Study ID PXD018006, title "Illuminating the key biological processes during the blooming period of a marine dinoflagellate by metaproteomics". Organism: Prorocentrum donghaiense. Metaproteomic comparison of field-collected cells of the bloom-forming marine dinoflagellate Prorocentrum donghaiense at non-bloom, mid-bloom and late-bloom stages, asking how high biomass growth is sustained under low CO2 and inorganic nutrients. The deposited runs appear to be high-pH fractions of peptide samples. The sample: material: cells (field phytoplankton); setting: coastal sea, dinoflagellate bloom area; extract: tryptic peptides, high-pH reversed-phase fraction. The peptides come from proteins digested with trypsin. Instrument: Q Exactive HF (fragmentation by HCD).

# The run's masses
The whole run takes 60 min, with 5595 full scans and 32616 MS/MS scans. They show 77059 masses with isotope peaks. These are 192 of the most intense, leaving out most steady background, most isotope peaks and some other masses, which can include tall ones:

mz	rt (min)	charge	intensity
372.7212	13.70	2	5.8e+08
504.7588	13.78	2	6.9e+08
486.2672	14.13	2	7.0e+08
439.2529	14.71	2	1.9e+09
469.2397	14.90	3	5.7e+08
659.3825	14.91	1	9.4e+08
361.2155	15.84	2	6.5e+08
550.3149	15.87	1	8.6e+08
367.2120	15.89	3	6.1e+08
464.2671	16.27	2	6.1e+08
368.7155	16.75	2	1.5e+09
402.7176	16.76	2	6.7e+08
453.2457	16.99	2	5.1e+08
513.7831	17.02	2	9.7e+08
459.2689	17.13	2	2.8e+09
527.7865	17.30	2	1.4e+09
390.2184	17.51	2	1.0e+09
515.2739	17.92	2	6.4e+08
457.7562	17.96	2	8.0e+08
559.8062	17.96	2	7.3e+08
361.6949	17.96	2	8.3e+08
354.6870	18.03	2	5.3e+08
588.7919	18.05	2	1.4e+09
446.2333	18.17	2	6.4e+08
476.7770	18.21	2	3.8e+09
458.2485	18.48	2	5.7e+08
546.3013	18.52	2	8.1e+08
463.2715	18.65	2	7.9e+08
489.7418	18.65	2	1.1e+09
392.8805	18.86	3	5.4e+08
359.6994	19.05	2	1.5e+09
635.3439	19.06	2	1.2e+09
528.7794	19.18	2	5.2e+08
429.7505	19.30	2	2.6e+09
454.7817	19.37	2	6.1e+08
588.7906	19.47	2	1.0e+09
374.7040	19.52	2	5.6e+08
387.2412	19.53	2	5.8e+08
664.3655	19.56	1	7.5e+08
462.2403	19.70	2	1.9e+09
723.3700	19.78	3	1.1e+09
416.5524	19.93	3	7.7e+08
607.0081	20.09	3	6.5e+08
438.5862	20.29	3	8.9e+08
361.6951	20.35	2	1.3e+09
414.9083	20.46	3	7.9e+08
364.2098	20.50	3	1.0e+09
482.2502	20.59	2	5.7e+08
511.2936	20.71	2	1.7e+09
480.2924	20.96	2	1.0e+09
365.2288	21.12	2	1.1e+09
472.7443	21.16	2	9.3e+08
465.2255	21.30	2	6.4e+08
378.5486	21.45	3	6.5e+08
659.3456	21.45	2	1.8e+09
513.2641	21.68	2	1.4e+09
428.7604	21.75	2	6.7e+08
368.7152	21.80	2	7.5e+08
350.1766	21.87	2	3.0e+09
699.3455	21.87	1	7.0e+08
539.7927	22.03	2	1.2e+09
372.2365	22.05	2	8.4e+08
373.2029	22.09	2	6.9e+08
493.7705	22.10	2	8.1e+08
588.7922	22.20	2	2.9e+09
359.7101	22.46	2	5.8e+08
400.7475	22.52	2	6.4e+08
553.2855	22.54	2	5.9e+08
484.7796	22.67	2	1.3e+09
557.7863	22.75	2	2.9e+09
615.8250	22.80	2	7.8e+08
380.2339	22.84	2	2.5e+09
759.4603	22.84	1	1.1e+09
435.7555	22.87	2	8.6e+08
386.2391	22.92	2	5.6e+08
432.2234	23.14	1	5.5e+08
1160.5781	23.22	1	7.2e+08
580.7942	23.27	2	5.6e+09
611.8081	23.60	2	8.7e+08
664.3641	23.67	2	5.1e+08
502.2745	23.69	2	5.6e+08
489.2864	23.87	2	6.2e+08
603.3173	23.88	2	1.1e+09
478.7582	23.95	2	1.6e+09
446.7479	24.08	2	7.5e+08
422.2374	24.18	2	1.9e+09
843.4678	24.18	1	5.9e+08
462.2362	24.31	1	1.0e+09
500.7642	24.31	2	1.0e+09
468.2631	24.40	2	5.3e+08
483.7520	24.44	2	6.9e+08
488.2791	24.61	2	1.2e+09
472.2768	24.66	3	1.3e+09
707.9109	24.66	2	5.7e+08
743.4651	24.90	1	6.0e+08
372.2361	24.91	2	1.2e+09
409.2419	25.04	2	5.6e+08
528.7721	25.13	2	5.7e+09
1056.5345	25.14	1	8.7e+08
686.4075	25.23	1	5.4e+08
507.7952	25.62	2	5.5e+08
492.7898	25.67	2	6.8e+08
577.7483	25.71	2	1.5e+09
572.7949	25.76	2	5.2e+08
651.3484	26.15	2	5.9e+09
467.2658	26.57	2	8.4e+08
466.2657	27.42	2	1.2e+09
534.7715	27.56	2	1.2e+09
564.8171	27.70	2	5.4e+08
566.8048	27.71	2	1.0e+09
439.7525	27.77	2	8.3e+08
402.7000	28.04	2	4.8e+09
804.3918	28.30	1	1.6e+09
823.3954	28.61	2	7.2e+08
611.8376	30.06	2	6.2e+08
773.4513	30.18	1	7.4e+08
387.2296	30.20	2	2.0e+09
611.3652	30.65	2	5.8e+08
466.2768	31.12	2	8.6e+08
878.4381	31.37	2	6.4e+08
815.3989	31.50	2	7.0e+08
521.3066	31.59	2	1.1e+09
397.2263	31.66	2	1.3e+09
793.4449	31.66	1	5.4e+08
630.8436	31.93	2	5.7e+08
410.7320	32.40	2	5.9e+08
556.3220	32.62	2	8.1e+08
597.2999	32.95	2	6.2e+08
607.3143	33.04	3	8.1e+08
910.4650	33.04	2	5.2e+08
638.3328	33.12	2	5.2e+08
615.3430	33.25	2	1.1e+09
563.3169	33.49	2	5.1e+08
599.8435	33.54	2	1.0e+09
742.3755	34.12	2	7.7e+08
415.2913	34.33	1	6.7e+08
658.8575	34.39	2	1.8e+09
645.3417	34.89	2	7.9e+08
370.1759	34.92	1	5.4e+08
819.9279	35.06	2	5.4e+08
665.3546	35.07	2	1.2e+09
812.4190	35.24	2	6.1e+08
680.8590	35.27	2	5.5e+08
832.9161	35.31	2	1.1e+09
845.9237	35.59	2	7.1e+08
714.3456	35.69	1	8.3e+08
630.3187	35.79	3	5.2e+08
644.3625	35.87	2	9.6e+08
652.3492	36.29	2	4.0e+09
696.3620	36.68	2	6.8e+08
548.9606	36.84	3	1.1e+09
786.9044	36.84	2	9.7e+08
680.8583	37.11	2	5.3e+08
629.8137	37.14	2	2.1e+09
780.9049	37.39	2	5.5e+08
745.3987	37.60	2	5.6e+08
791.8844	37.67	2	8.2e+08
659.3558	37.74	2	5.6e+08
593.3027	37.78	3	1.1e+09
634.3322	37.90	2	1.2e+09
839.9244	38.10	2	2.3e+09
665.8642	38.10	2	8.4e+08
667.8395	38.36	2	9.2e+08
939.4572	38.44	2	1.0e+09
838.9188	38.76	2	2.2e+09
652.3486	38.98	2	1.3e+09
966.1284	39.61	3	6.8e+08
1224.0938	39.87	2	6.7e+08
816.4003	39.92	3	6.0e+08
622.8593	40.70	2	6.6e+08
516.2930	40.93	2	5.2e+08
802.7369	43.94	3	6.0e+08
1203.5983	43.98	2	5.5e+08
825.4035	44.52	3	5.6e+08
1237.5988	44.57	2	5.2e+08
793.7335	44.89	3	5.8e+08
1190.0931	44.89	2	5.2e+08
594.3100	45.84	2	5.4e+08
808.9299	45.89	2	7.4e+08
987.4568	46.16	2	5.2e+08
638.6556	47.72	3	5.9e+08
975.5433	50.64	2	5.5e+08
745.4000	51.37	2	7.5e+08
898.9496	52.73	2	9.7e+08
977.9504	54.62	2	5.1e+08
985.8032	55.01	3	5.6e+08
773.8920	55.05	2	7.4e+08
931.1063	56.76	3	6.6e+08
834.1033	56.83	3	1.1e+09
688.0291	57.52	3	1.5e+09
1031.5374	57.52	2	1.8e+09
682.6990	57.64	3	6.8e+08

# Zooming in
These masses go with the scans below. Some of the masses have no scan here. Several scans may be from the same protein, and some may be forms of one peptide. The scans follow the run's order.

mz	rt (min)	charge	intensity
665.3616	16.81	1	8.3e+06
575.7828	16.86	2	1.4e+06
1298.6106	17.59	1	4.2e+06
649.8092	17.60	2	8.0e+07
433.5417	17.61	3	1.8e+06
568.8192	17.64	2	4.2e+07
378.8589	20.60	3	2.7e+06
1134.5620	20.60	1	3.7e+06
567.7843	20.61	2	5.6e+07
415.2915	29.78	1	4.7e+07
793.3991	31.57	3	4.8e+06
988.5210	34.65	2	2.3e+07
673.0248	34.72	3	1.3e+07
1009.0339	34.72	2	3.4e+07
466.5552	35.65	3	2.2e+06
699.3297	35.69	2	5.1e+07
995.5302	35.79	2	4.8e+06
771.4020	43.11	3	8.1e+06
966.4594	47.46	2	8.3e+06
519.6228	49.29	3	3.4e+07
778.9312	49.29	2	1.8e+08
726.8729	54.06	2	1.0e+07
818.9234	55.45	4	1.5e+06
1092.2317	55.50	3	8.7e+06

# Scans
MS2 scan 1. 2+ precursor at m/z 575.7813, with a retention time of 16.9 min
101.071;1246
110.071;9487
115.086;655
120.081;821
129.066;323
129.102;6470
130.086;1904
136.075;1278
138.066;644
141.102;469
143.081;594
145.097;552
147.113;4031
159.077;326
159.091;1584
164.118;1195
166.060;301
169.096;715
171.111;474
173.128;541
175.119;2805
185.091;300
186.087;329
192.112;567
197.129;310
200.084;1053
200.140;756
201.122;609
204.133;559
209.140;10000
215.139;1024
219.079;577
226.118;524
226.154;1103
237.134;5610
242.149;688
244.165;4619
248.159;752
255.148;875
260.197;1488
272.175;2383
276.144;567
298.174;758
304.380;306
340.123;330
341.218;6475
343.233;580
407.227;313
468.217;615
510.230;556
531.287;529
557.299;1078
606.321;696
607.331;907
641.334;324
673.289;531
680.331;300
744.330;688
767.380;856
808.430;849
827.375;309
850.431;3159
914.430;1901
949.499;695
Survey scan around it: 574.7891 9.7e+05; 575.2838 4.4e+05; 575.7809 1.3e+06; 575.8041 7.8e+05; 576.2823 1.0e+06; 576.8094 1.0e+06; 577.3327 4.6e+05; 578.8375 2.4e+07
Top hit: HVSGEYAM(ox)LK (99%)
From: Delta-aminolevulinic acid dehydratase (PCOR1329_LOCUS72525, A0ABN9X1D5, Prorocentrum cordatum)
Interpreted peaks: imm H 110.071, y1-18 129.102, y1-17 130.086, imm Y 136.075, y1 147.113, a2 209.140, int. AM(ox) 219.079, b2 237.134, y2 260.197, y3-64 343.233, y3 407.227, b5 510.230, y5 641.334, b6 673.289, b7 744.330, y8-64 850.431, y8 914.430, y9-64 949.499

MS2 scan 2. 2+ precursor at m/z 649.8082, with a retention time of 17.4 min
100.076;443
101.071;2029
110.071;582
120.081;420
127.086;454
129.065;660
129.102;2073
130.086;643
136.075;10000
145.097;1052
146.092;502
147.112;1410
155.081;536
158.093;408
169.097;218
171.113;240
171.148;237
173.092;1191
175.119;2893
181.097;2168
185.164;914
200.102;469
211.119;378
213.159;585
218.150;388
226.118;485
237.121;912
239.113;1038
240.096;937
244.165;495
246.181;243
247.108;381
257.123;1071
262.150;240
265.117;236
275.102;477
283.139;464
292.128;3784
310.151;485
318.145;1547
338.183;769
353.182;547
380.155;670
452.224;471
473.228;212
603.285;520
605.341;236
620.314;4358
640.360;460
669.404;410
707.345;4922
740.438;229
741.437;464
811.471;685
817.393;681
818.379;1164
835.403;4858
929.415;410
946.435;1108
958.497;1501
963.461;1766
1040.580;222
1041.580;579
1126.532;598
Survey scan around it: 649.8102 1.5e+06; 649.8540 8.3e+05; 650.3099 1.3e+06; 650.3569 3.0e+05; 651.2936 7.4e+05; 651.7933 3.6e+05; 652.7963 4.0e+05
Top hit: ATYQQSPANYR (99%)
From: Delta-aminolevulinic acid dehydratase (PCOR1329_LOCUS72525, A0ABN9X1D5, Prorocentrum cordatum)
Interpreted peaks: imm Q 101.071, imm Y 136.075, a2 145.097, b2-18 155.081, y1-17 158.093, int. PA 169.097, b2 173.092, y1 175.119, int. TY-28 237.121, int. TY-18 247.108, int. QQ 257.123, int. TY 265.117, int. PAN 283.139, int. YQ 292.128, b3-18 318.145, y2 338.183, y3 452.224, y8-18^2 473.228, y5-17 603.285, y5 620.314, y6 707.345, y7-18 817.393, y7-17 818.379, y7 835.403, y8-17 946.435, y8 963.461, y9 1126.532

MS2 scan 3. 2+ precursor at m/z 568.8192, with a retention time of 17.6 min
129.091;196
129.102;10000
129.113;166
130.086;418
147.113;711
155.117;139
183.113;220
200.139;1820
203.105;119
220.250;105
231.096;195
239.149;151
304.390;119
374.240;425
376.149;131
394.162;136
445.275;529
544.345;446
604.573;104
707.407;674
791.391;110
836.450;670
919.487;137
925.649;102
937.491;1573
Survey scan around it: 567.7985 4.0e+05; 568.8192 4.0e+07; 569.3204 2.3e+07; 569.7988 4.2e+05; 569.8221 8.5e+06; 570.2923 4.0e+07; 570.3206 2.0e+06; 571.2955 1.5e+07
Top hit: none found

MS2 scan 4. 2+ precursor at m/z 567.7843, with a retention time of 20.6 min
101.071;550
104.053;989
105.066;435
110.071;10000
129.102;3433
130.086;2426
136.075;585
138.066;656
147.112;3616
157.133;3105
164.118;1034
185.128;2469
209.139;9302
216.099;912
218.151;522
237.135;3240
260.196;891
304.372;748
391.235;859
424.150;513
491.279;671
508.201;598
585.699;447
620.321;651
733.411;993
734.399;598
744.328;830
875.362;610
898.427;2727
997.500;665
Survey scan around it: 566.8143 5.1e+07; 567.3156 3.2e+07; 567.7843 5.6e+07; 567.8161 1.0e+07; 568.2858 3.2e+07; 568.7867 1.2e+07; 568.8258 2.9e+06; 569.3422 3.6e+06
Relative to scan 1, this peptide measures about 15.99 Da lighter. Shared peaks include scan 1's b2, b7, y1 and y2. Moved by the same mass: scan 1's y3 to 391.235, y8 to 898.427.
Top hit: HVSGEYAMLK (99%)
From: Delta-aminolevulinic acid dehydratase (PCOR1329_LOCUS72525, A0ABN9X1D5, Prorocentrum cordatum)
Interpreted peaks: imm M 104.053, imm H 110.071, y1-18 129.102, y1-17 130.086, imm Y 136.075, y1 147.112, a2 209.139, b2 237.135, y2 260.196, y3 391.235, b7 744.328, b8 875.362, y8 898.427, y9 997.500

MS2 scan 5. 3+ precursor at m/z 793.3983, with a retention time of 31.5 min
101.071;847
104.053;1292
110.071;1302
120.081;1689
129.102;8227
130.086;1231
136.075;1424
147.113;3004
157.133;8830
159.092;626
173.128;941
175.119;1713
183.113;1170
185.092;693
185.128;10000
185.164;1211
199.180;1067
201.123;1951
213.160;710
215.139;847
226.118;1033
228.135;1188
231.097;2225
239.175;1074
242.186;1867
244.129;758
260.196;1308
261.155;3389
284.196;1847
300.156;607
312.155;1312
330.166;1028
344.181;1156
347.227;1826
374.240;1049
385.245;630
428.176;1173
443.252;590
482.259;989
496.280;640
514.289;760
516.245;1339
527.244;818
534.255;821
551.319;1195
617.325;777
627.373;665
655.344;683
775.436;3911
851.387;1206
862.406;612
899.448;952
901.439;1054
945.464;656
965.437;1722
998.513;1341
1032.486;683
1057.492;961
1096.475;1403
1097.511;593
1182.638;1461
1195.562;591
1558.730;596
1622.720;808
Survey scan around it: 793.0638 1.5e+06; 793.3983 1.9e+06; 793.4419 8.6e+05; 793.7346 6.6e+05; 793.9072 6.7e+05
Top hit: ALVTELKPSQDVMNSM(ox)NEINK with an M+1 precursor (99%)
From: Band 7 domain-containing protein (PCOR1329_LOCUS4176, A0ABN9PR64, Prorocentrum cordatum)
Interpreted peaks: imm Q 101.071, imm M 104.053, y1-18 129.102, y1-17 130.086, y1 147.113, a2 157.133, int. VT-28 173.128, int. VT-18 183.113, int. PS 185.092, b2 185.128, int. LV-28 185.164, int. VT 201.123, int. LV 213.160, int. IN 228.135, int. TE 231.097, int. LK 242.186, y2-17 244.129, y2 261.155, b3 284.196, y5-18^2 300.156, int. VTE-18 312.155, int. VTE 330.166, int. TEL 344.181, y3 374.240, b4 385.245, int. PSQD 428.176, int. LVTE 443.252, b5-18 496.280, b5 514.289, int. PSQDV 527.244, y5 617.325, b6 627.373, y7 851.387, y8-64 901.439, y8 965.437, y9-64 1032.486, y9 1096.475, b11 1182.638, y10 1195.562, y14 1622.720

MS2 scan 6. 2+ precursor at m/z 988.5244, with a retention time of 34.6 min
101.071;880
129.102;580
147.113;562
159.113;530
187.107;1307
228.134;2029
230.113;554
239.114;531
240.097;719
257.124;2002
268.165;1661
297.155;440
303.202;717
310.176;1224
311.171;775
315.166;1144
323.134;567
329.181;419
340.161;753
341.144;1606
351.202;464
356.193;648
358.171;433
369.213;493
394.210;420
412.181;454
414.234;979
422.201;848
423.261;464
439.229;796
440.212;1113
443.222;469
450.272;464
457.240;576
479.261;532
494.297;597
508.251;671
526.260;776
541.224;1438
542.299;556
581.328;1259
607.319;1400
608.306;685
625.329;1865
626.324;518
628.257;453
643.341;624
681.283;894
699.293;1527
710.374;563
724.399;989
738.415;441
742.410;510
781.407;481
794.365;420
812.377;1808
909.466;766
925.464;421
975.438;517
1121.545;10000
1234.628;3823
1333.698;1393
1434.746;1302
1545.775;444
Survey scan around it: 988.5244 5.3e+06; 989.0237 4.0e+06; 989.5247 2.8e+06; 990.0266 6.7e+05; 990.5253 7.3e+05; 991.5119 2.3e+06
Top hit: VSVQQTVIPDQAESAIYK (99%)
From: a variant or close relative of Band 7 domain-containing protein (PCOR1329_LOCUS4176, A0ABN9PR64, Prorocentrum cordatum)
Interpreted peaks: imm Q 101.071, y1-18 129.102, y1 147.113, a2 159.113, b2 187.107, int. VQ 228.134, int. QT 230.113, int. QQ 257.124, b3-18 268.165, int. SVQ-18 297.155, y2 310.176, int. QTV-18 311.171, int. SVQ 315.166, int. QTV 329.181, int. QQT-18 340.161, int. PDQ 341.144, int. VQQ 356.193, int. QQT 358.171, int. PDQA 412.181, b4 414.234, y3 423.261, int. SVQQ 443.222, int. VQQT 457.240, y4 494.297, int. PDQAE 541.224, y5 581.328, b6-18 625.329, int. PDQAES 628.257, b6 643.341, y6 710.374, b7-18 724.399, b7 742.410, y7 781.407, y8 909.466, y10 1121.545, y11 1234.628, y12 1333.698, y13 1434.746, y14-17 1545.775

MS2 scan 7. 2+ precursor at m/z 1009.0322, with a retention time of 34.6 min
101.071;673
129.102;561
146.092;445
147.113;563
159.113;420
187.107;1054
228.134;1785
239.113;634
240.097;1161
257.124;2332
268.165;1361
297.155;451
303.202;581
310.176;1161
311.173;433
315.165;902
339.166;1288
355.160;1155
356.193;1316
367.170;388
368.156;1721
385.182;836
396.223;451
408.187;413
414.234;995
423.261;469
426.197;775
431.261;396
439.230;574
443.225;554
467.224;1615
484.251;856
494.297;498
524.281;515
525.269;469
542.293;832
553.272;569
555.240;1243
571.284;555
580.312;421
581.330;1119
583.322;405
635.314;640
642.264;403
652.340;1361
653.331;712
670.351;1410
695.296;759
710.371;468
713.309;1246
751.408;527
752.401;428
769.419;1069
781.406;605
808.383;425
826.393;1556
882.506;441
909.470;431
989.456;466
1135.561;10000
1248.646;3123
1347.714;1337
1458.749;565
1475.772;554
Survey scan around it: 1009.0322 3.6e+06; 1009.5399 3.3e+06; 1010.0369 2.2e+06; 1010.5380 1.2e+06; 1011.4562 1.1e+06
Top hit: VSVQQQVIPEQAESAIYK (99%)
From: Band 7 domain-containing protein (PCOR1329_LOCUS4176, A0ABN9PR64, Prorocentrum cordatum)
Interpreted peaks: imm Q 101.071, y1-18 129.102, y1 147.113, a2 159.113, b2 187.107, int. VQ 228.134, int. QQ 257.124, b3-18 268.165, int. SVQ-18 297.155, y2 310.176, int. SVQ 315.165, int. PEQ 355.160, int. VQQ 356.193, int. QQQ 385.182, b4-18 396.223, b4 414.234, y3 423.261, int. PEQA 426.197, int. SVQQ 443.225, int. VQQQ 484.251, y4 494.297, b5-18 524.281, b5-17 525.269, b5 542.293, int. PEQAE 555.240, y5 581.330, b6-18 652.340, b6 670.351, y6 710.371, b7-18 751.408, b7 769.419, y7 781.406, b8 882.506, y8 909.470, y10 1135.561, y11 1248.646, y12 1347.714, y13-17 1458.749, y13 1475.772

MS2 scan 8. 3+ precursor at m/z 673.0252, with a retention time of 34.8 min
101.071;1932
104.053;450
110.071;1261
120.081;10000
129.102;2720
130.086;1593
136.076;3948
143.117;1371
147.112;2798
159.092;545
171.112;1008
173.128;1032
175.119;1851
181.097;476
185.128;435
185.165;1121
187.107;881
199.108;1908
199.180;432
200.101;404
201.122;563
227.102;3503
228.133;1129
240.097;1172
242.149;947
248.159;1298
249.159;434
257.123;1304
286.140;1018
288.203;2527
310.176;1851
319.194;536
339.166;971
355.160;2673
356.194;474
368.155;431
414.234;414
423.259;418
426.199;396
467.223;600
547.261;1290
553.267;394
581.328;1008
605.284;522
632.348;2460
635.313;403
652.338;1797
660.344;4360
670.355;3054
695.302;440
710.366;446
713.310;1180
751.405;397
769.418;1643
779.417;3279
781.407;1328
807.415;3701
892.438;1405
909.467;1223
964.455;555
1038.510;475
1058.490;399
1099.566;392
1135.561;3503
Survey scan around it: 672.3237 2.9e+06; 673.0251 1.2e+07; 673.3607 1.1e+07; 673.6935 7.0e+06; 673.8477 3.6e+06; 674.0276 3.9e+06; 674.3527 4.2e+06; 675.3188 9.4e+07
The same neutral mass as scan 7, at another charge and at about the same time. Shared peaks include that scan's y1, y2, y3, y5, y6, y7, y8 and y10.
Top hit: VSVQQQVIPEQAESAIYK (99%)
From: Band 7 domain-containing protein (PCOR1329_LOCUS4176, A0ABN9PR64, Prorocentrum cordatum)
Interpreted peaks: imm Q 101.071, y1-18 129.102, y1-17 130.086, imm Y 136.076, y1 147.112, b2 187.107, y2 310.176, int. PEQ 355.160, int. VQQ 356.194, b4 414.234, y3 423.259, int. PEQA 426.199, y5 581.328, b6-18 652.338, b6 670.355, y6 710.366, b7-18 751.405, b7 769.418, y7 781.407, y8-17 892.438, y8 909.467, y9 1038.510, y10 1135.561

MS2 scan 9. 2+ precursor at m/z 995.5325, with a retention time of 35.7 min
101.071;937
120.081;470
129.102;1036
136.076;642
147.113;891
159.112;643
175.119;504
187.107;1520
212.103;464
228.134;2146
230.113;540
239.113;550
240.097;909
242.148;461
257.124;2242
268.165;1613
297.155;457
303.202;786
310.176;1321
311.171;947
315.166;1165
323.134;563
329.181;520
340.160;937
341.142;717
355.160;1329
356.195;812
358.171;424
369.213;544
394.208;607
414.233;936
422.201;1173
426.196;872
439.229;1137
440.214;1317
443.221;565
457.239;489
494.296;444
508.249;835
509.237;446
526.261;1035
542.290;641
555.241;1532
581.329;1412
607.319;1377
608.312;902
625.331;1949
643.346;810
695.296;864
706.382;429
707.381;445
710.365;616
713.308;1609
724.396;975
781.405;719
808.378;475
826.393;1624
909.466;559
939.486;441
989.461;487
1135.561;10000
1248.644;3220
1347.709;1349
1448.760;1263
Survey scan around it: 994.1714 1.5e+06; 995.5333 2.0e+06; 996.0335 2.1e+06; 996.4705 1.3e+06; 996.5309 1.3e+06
Top hit: unidentified

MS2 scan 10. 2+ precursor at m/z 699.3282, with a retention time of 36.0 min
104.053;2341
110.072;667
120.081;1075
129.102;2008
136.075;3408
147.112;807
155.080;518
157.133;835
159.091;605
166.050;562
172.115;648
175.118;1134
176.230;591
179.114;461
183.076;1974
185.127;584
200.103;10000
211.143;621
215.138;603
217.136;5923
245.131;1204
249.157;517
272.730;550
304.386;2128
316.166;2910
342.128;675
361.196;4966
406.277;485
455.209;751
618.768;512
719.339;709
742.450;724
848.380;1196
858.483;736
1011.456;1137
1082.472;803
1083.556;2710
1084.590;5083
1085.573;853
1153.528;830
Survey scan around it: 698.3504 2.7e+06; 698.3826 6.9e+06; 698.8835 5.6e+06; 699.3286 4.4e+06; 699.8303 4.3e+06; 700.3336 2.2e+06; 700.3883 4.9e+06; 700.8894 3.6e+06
Top hit: MLAAYETAADWR (99%)
From: ATPTG10-like domain-containing protein (PCOR1329_LOCUS69107, A0ABN9WNQ5, Prorocentrum cordatum)
Interpreted peaks: imm M 104.053, imm Y 136.075, int. LA-28 157.133, imm W 159.091, y1 175.118, int. LA 185.127, a2 217.136, b2 245.131, b3 316.166, y2 361.196, y6 719.339, y7 848.380, y8 1011.456, y9 1082.472, y10 1153.528

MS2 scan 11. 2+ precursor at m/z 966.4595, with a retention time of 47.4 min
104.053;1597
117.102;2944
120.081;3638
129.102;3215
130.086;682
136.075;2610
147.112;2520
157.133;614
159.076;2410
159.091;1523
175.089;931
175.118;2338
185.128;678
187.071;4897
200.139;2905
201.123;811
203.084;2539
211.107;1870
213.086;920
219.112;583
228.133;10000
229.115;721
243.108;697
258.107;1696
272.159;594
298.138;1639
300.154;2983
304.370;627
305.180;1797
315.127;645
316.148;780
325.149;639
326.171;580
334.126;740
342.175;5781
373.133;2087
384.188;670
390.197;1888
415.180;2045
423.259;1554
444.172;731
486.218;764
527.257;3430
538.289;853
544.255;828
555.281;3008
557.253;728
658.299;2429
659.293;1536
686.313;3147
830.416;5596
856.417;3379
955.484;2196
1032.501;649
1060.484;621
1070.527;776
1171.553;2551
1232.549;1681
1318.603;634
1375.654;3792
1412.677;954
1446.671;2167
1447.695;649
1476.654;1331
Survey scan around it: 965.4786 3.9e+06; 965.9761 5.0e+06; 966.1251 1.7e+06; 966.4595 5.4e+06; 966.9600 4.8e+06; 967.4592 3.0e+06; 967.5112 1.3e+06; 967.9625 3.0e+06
Top hit: DALDAAGFTDVGIMSYSAK (99%)
From: Delta-aminolevulinic acid dehydratase (PCOR1329_LOCUS72525, A0ABN9X1D5, Prorocentrum cordatum)
Interpreted peaks: imm M 104.053, imm F 120.081, y1-18 129.102, y1-17 130.086, imm Y 136.075, y1 147.112, int. AL-28 157.133, a2 159.076, int. AL 185.128, b2 187.071, y2-18 200.139, y2-17 201.123, int. LD 229.115, int. DAA 258.107, a3 272.159, int. TDV-18 298.138, b3 300.154, y3 305.180, int. DAAG 315.127, int. TDV 316.148, b4 415.180, b5 486.218, y5 555.281, b6 557.253, y6 686.313, y8 856.417, y9 955.484, y10 1070.527, y11 1171.553, y13 1375.654, y14 1446.671

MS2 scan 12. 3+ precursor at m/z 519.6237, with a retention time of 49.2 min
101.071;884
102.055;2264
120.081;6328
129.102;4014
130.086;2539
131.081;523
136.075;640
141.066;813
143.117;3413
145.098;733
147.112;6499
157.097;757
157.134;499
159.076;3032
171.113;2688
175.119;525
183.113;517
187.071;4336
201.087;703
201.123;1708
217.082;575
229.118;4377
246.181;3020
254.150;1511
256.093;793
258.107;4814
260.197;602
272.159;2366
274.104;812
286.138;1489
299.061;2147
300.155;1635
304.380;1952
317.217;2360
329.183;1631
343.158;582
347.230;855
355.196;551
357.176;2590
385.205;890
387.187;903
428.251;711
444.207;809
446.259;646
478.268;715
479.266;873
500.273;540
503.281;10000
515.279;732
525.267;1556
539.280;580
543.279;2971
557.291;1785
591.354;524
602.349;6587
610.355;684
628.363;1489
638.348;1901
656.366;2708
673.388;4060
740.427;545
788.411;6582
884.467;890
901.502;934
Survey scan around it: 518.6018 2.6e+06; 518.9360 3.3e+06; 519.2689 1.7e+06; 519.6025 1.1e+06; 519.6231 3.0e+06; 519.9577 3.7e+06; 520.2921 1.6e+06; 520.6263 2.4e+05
Top hit: LGVDTGLLDAVGEAVK (99%)
From: Delta-aminolevulinic acid dehydratase (PCOR1329_LOCUS72525, A0ABN9X1D5, Prorocentrum cordatum)
Interpreted peaks: imm E 102.055, y1-18 129.102, y1-17 130.086, int. TG-28 131.081, int. TG-18 141.066, a2 143.117, y1 147.112, int. GV 157.097, int. TG 159.076, b2 171.113, int. DA 187.071, int. EA 201.087, int. LD-28 201.123, int. DT 217.082, int. LD 229.118, y2 246.181, int. TGL-18 254.150, int. DTG-18 256.093, int. GEA 258.107, int. TGL 272.159, int. DTG 274.104, int. DAV 286.138, int. LDA 300.155, y3 317.217, int. DAVG 343.158, int. AVGE 357.176, b4 385.205, int. DTGL 387.187, y4-18 428.251, y4 446.259, y5 503.281, a6 515.279, b6-18 525.267, b6 543.279, y6 602.349, a7 628.363, b7-18 638.348, b7 656.366, y7 673.388, y8 788.411, b9 884.467, y9 901.502

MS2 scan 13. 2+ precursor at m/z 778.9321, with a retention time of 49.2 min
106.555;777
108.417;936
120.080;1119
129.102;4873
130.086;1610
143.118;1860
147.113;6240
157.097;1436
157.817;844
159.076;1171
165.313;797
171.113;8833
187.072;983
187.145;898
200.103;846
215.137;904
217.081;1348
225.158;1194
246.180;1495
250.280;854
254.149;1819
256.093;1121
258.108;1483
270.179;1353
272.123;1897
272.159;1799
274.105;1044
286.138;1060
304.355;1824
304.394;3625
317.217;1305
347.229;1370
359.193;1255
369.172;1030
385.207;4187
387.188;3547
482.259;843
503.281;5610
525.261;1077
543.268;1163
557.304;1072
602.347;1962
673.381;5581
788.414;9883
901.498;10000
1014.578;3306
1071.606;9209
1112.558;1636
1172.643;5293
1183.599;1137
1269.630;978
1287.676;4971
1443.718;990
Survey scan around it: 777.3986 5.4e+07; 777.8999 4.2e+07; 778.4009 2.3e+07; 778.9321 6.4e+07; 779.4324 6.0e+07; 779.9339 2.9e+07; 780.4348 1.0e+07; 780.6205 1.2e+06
The same neutral mass as scan 12, in a different charge state and at about the same time. The peaks in common include that scan's y1, y2, y3, y5, y6, y7, y8 and y9.
Top hit: LGVDTGLLDAVGEAVK (99%)
From: Delta-aminolevulinic acid dehydratase (PCOR1329_LOCUS72525, A0ABN9X1D5, Prorocentrum cordatum)
Interpreted peaks: y1-18 129.102, y1-17 130.086, a2 143.118, y1 147.113, int. GV 157.097, int. TG 159.076, b2 171.113, int. DA 187.072, int. DT 217.081, y2 246.180, int. TGL-18 254.149, int. GEA 258.108, b3 270.179, int. GVD 272.123, int. TGL 272.159, int. DAV 286.138, y3 317.217, b4 385.207, int. DTGL 387.188, y5 503.281, b6-18 525.261, b6 543.268, y6 602.347, y7 673.381, y8 788.414, y9 901.498, y10 1014.578, y11 1071.606, y12 1172.643, y13 1287.676

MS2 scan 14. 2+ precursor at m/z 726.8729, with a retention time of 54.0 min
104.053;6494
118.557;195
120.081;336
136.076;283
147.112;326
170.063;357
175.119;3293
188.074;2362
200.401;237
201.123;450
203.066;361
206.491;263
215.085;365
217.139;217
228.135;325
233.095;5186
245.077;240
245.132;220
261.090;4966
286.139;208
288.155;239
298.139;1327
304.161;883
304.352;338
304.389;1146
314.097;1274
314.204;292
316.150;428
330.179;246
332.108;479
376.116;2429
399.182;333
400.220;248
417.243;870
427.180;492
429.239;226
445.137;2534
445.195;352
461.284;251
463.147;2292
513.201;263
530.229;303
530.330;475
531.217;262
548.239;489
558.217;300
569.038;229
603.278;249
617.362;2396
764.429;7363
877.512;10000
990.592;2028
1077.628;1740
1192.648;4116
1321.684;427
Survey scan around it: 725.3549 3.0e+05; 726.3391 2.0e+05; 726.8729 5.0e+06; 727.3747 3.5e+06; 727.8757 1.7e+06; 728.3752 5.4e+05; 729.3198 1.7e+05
Top hit: MEDSIIFSLIER (99%)
From: chorismate mutase (PCOR1329_LOCUS66530, A0ABN9WEB3, Prorocentrum cordatum)
Interpreted peaks: imm M 104.053, imm F 120.081, y1 175.119, int. SI 201.123, int. DS 203.066, a2 233.095, int. ED 245.077, b2 261.090, int. DSI-18 298.139, y2 304.161, int. EDS-18 314.097, int. SII 314.204, int. DSI 316.150, int. EDS 332.108, b3 376.116, y3-17 400.220, y3 417.243, b4-18 445.137, int. EDSI 445.195, b4 463.147, y4 530.330, b5-18 558.217, y5 617.362, y6 764.429, y7 877.512, y8 990.592, y9 1077.628, y10 1192.648, y11 1321.684

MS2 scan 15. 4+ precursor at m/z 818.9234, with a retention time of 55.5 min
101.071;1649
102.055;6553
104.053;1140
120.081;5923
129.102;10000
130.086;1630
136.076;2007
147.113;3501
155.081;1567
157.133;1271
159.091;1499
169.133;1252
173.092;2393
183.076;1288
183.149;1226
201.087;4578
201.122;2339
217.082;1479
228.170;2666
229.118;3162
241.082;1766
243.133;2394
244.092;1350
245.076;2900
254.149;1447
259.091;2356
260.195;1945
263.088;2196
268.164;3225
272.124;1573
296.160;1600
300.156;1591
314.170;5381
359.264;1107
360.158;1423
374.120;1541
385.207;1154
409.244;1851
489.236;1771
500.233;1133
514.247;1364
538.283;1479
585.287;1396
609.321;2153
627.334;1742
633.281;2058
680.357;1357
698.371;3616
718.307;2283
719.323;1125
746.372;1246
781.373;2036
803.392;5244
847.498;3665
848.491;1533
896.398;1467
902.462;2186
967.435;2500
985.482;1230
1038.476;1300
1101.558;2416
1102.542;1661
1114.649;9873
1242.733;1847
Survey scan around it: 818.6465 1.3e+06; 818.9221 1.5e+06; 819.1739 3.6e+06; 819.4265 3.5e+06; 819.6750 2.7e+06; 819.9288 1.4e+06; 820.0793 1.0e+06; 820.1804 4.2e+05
Top hit: EALLEAALDEEEGADIMMVKPGLPYLDVIK (90%)
From: Delta-aminolevulinic acid dehydratase (PCOR1329_LOCUS72525, A0ABN9X1D5, Prorocentrum cordatum)
Interpreted peaks: a1 102.055, imm M 104.053, y1-18 129.102, y1-17 130.086, imm Y 136.076, y1 147.113, a2 173.092, b2-18 183.076, b2 201.087, int. GAD 244.092, y2 260.195, int. PGL 268.164, int. EAA 272.124, b3-18 296.160, int. ALD 300.156, b3 314.170, y3 359.264, int. DIM 360.158, int. DEE 374.120, int. LEAA 385.207, b4-18 409.244, int. PYLD 489.236, b5-18 538.283, b6-18 609.321, b6 627.334, b7-18 680.357, b7 698.371, y7 847.498, y10 1114.649, y11 1242.733

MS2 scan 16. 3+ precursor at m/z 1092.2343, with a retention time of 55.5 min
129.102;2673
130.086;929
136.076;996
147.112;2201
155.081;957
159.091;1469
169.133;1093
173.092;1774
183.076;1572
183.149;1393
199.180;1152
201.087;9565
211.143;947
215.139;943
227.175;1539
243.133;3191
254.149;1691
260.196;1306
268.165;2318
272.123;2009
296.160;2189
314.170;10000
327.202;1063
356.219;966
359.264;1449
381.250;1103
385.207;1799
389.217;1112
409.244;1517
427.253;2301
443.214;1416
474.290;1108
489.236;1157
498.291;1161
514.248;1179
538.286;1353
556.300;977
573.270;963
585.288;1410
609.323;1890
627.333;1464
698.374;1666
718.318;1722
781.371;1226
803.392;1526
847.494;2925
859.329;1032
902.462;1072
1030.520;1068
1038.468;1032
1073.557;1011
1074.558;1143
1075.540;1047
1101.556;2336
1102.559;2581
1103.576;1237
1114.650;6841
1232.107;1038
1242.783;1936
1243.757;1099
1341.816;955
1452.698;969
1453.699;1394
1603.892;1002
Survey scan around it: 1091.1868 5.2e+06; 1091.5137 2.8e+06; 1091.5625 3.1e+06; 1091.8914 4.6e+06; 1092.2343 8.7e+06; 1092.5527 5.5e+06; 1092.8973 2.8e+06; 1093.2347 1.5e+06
Top hit: EALLEAALDEEEGADIMMVKPGLPYLDVIK with an M+2 precursor (90%)
From: Delta-aminolevulinic acid dehydratase (PCOR1329_LOCUS72525, A0ABN9X1D5, Prorocentrum cordatum)
Interpreted peaks: y1-18 129.102, y1-17 130.086, imm Y 136.076, y1 147.112, int. PG 155.081, a2 173.092, b2-18 183.076, int. LP-28 183.149, int. LL-28 199.180, b2 201.087, int. LP 211.143, int. LE-28 215.139, int. LL 227.175, int. LE 243.133, y2 260.196, int. PGL 268.165, int. EAA 272.123, b3-18 296.160, b3 314.170, int. LLE 356.219, y3 359.264, int. LEAA 385.207, b4-18 409.244, b4 427.253, y4 474.290, int. PYLD 489.236, b5-18 538.286, b5 556.300, b6-18 609.323, b6 627.333, b7 698.374, y7 847.494, y10 1114.650, y12 1341.816, y14 1603.892

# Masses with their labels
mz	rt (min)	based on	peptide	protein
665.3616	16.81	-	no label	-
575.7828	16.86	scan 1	HVSGEYAM(ox)LK	Delta-aminolevulinic acid dehydratase (A0ABN9X1D5)
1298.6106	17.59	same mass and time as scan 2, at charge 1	ATYQQSPANYR	Delta-aminolevulinic acid dehydratase (A0ABN9X1D5)
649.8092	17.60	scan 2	ATYQQSPANYR	Delta-aminolevulinic acid dehydratase (A0ABN9X1D5)
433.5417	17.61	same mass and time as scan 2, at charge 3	ATYQQSPANYR	Delta-aminolevulinic acid dehydratase (A0ABN9X1D5)
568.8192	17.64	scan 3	no label	-
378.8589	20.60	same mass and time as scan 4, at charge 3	HVSGEYAMLK	Delta-aminolevulinic acid dehydratase (A0ABN9X1D5)
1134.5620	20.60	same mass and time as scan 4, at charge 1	HVSGEYAMLK	Delta-aminolevulinic acid dehydratase (A0ABN9X1D5)
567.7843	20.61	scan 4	HVSGEYAMLK	Delta-aminolevulinic acid dehydratase (A0ABN9X1D5)
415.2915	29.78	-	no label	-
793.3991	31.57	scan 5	ALVTELKPSQDVMNSM(ox)NEINK with an M+1 precursor	Band 7 domain-containing protein (A0ABN9PR64)
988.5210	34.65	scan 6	VSVQQTVIPDQAESAIYK	a variant or close relative of Band 7 domain-containing protein (A0ABN9PR64)
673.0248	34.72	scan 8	VSVQQQVIPEQAESAIYK	Band 7 domain-containing protein (A0ABN9PR64)
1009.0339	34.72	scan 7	VSVQQQVIPEQAESAIYK	Band 7 domain-containing protein (A0ABN9PR64)
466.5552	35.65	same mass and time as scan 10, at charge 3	MLAAYETAADWR	ATPTG10-like domain-containing protein (A0ABN9WNQ5)
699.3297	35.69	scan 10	MLAAYETAADWR	ATPTG10-like domain-containing protein (A0ABN9WNQ5)
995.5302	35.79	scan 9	no label	-
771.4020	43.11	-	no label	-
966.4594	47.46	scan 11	DALDAAGFTDVGIMSYSAK	Delta-aminolevulinic acid dehydratase (A0ABN9X1D5)
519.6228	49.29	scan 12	LGVDTGLLDAVGEAVK	Delta-aminolevulinic acid dehydratase (A0ABN9X1D5)
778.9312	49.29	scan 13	LGVDTGLLDAVGEAVK	Delta-aminolevulinic acid dehydratase (A0ABN9X1D5)
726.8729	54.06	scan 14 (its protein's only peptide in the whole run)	MEDSIIFSLIER	chorismate mutase (A0ABN9WEB3) (rests on one peptide)
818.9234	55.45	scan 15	EALLEAALDEEEGADIMMVKPGLPYLDVIK	Delta-aminolevulinic acid dehydratase (A0ABN9X1D5)
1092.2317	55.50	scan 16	EALLEAALDEEEGADIMMVKPGLPYLDVIK with an M+2 precursor	Delta-aminolevulinic acid dehydratase (A0ABN9X1D5)

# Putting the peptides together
- Scans 1, 2, 4, 11, 12, 13, 15 and 16: 5 peptides of Delta-aminolevulinic acid dehydratase (PCOR1329_LOCUS72525, A0ABN9X1D5, Prorocentrum cordatum). These scans cover residues 286-301, 411-429, 459-499 and 513-522 of its 719 residues.
- Scans 5, 6, 7 and 8: 3 peptides of Band 7 domain-containing protein (PCOR1329_LOCUS4176, A0ABN9PR64, Prorocentrum cordatum) or of its close relatives.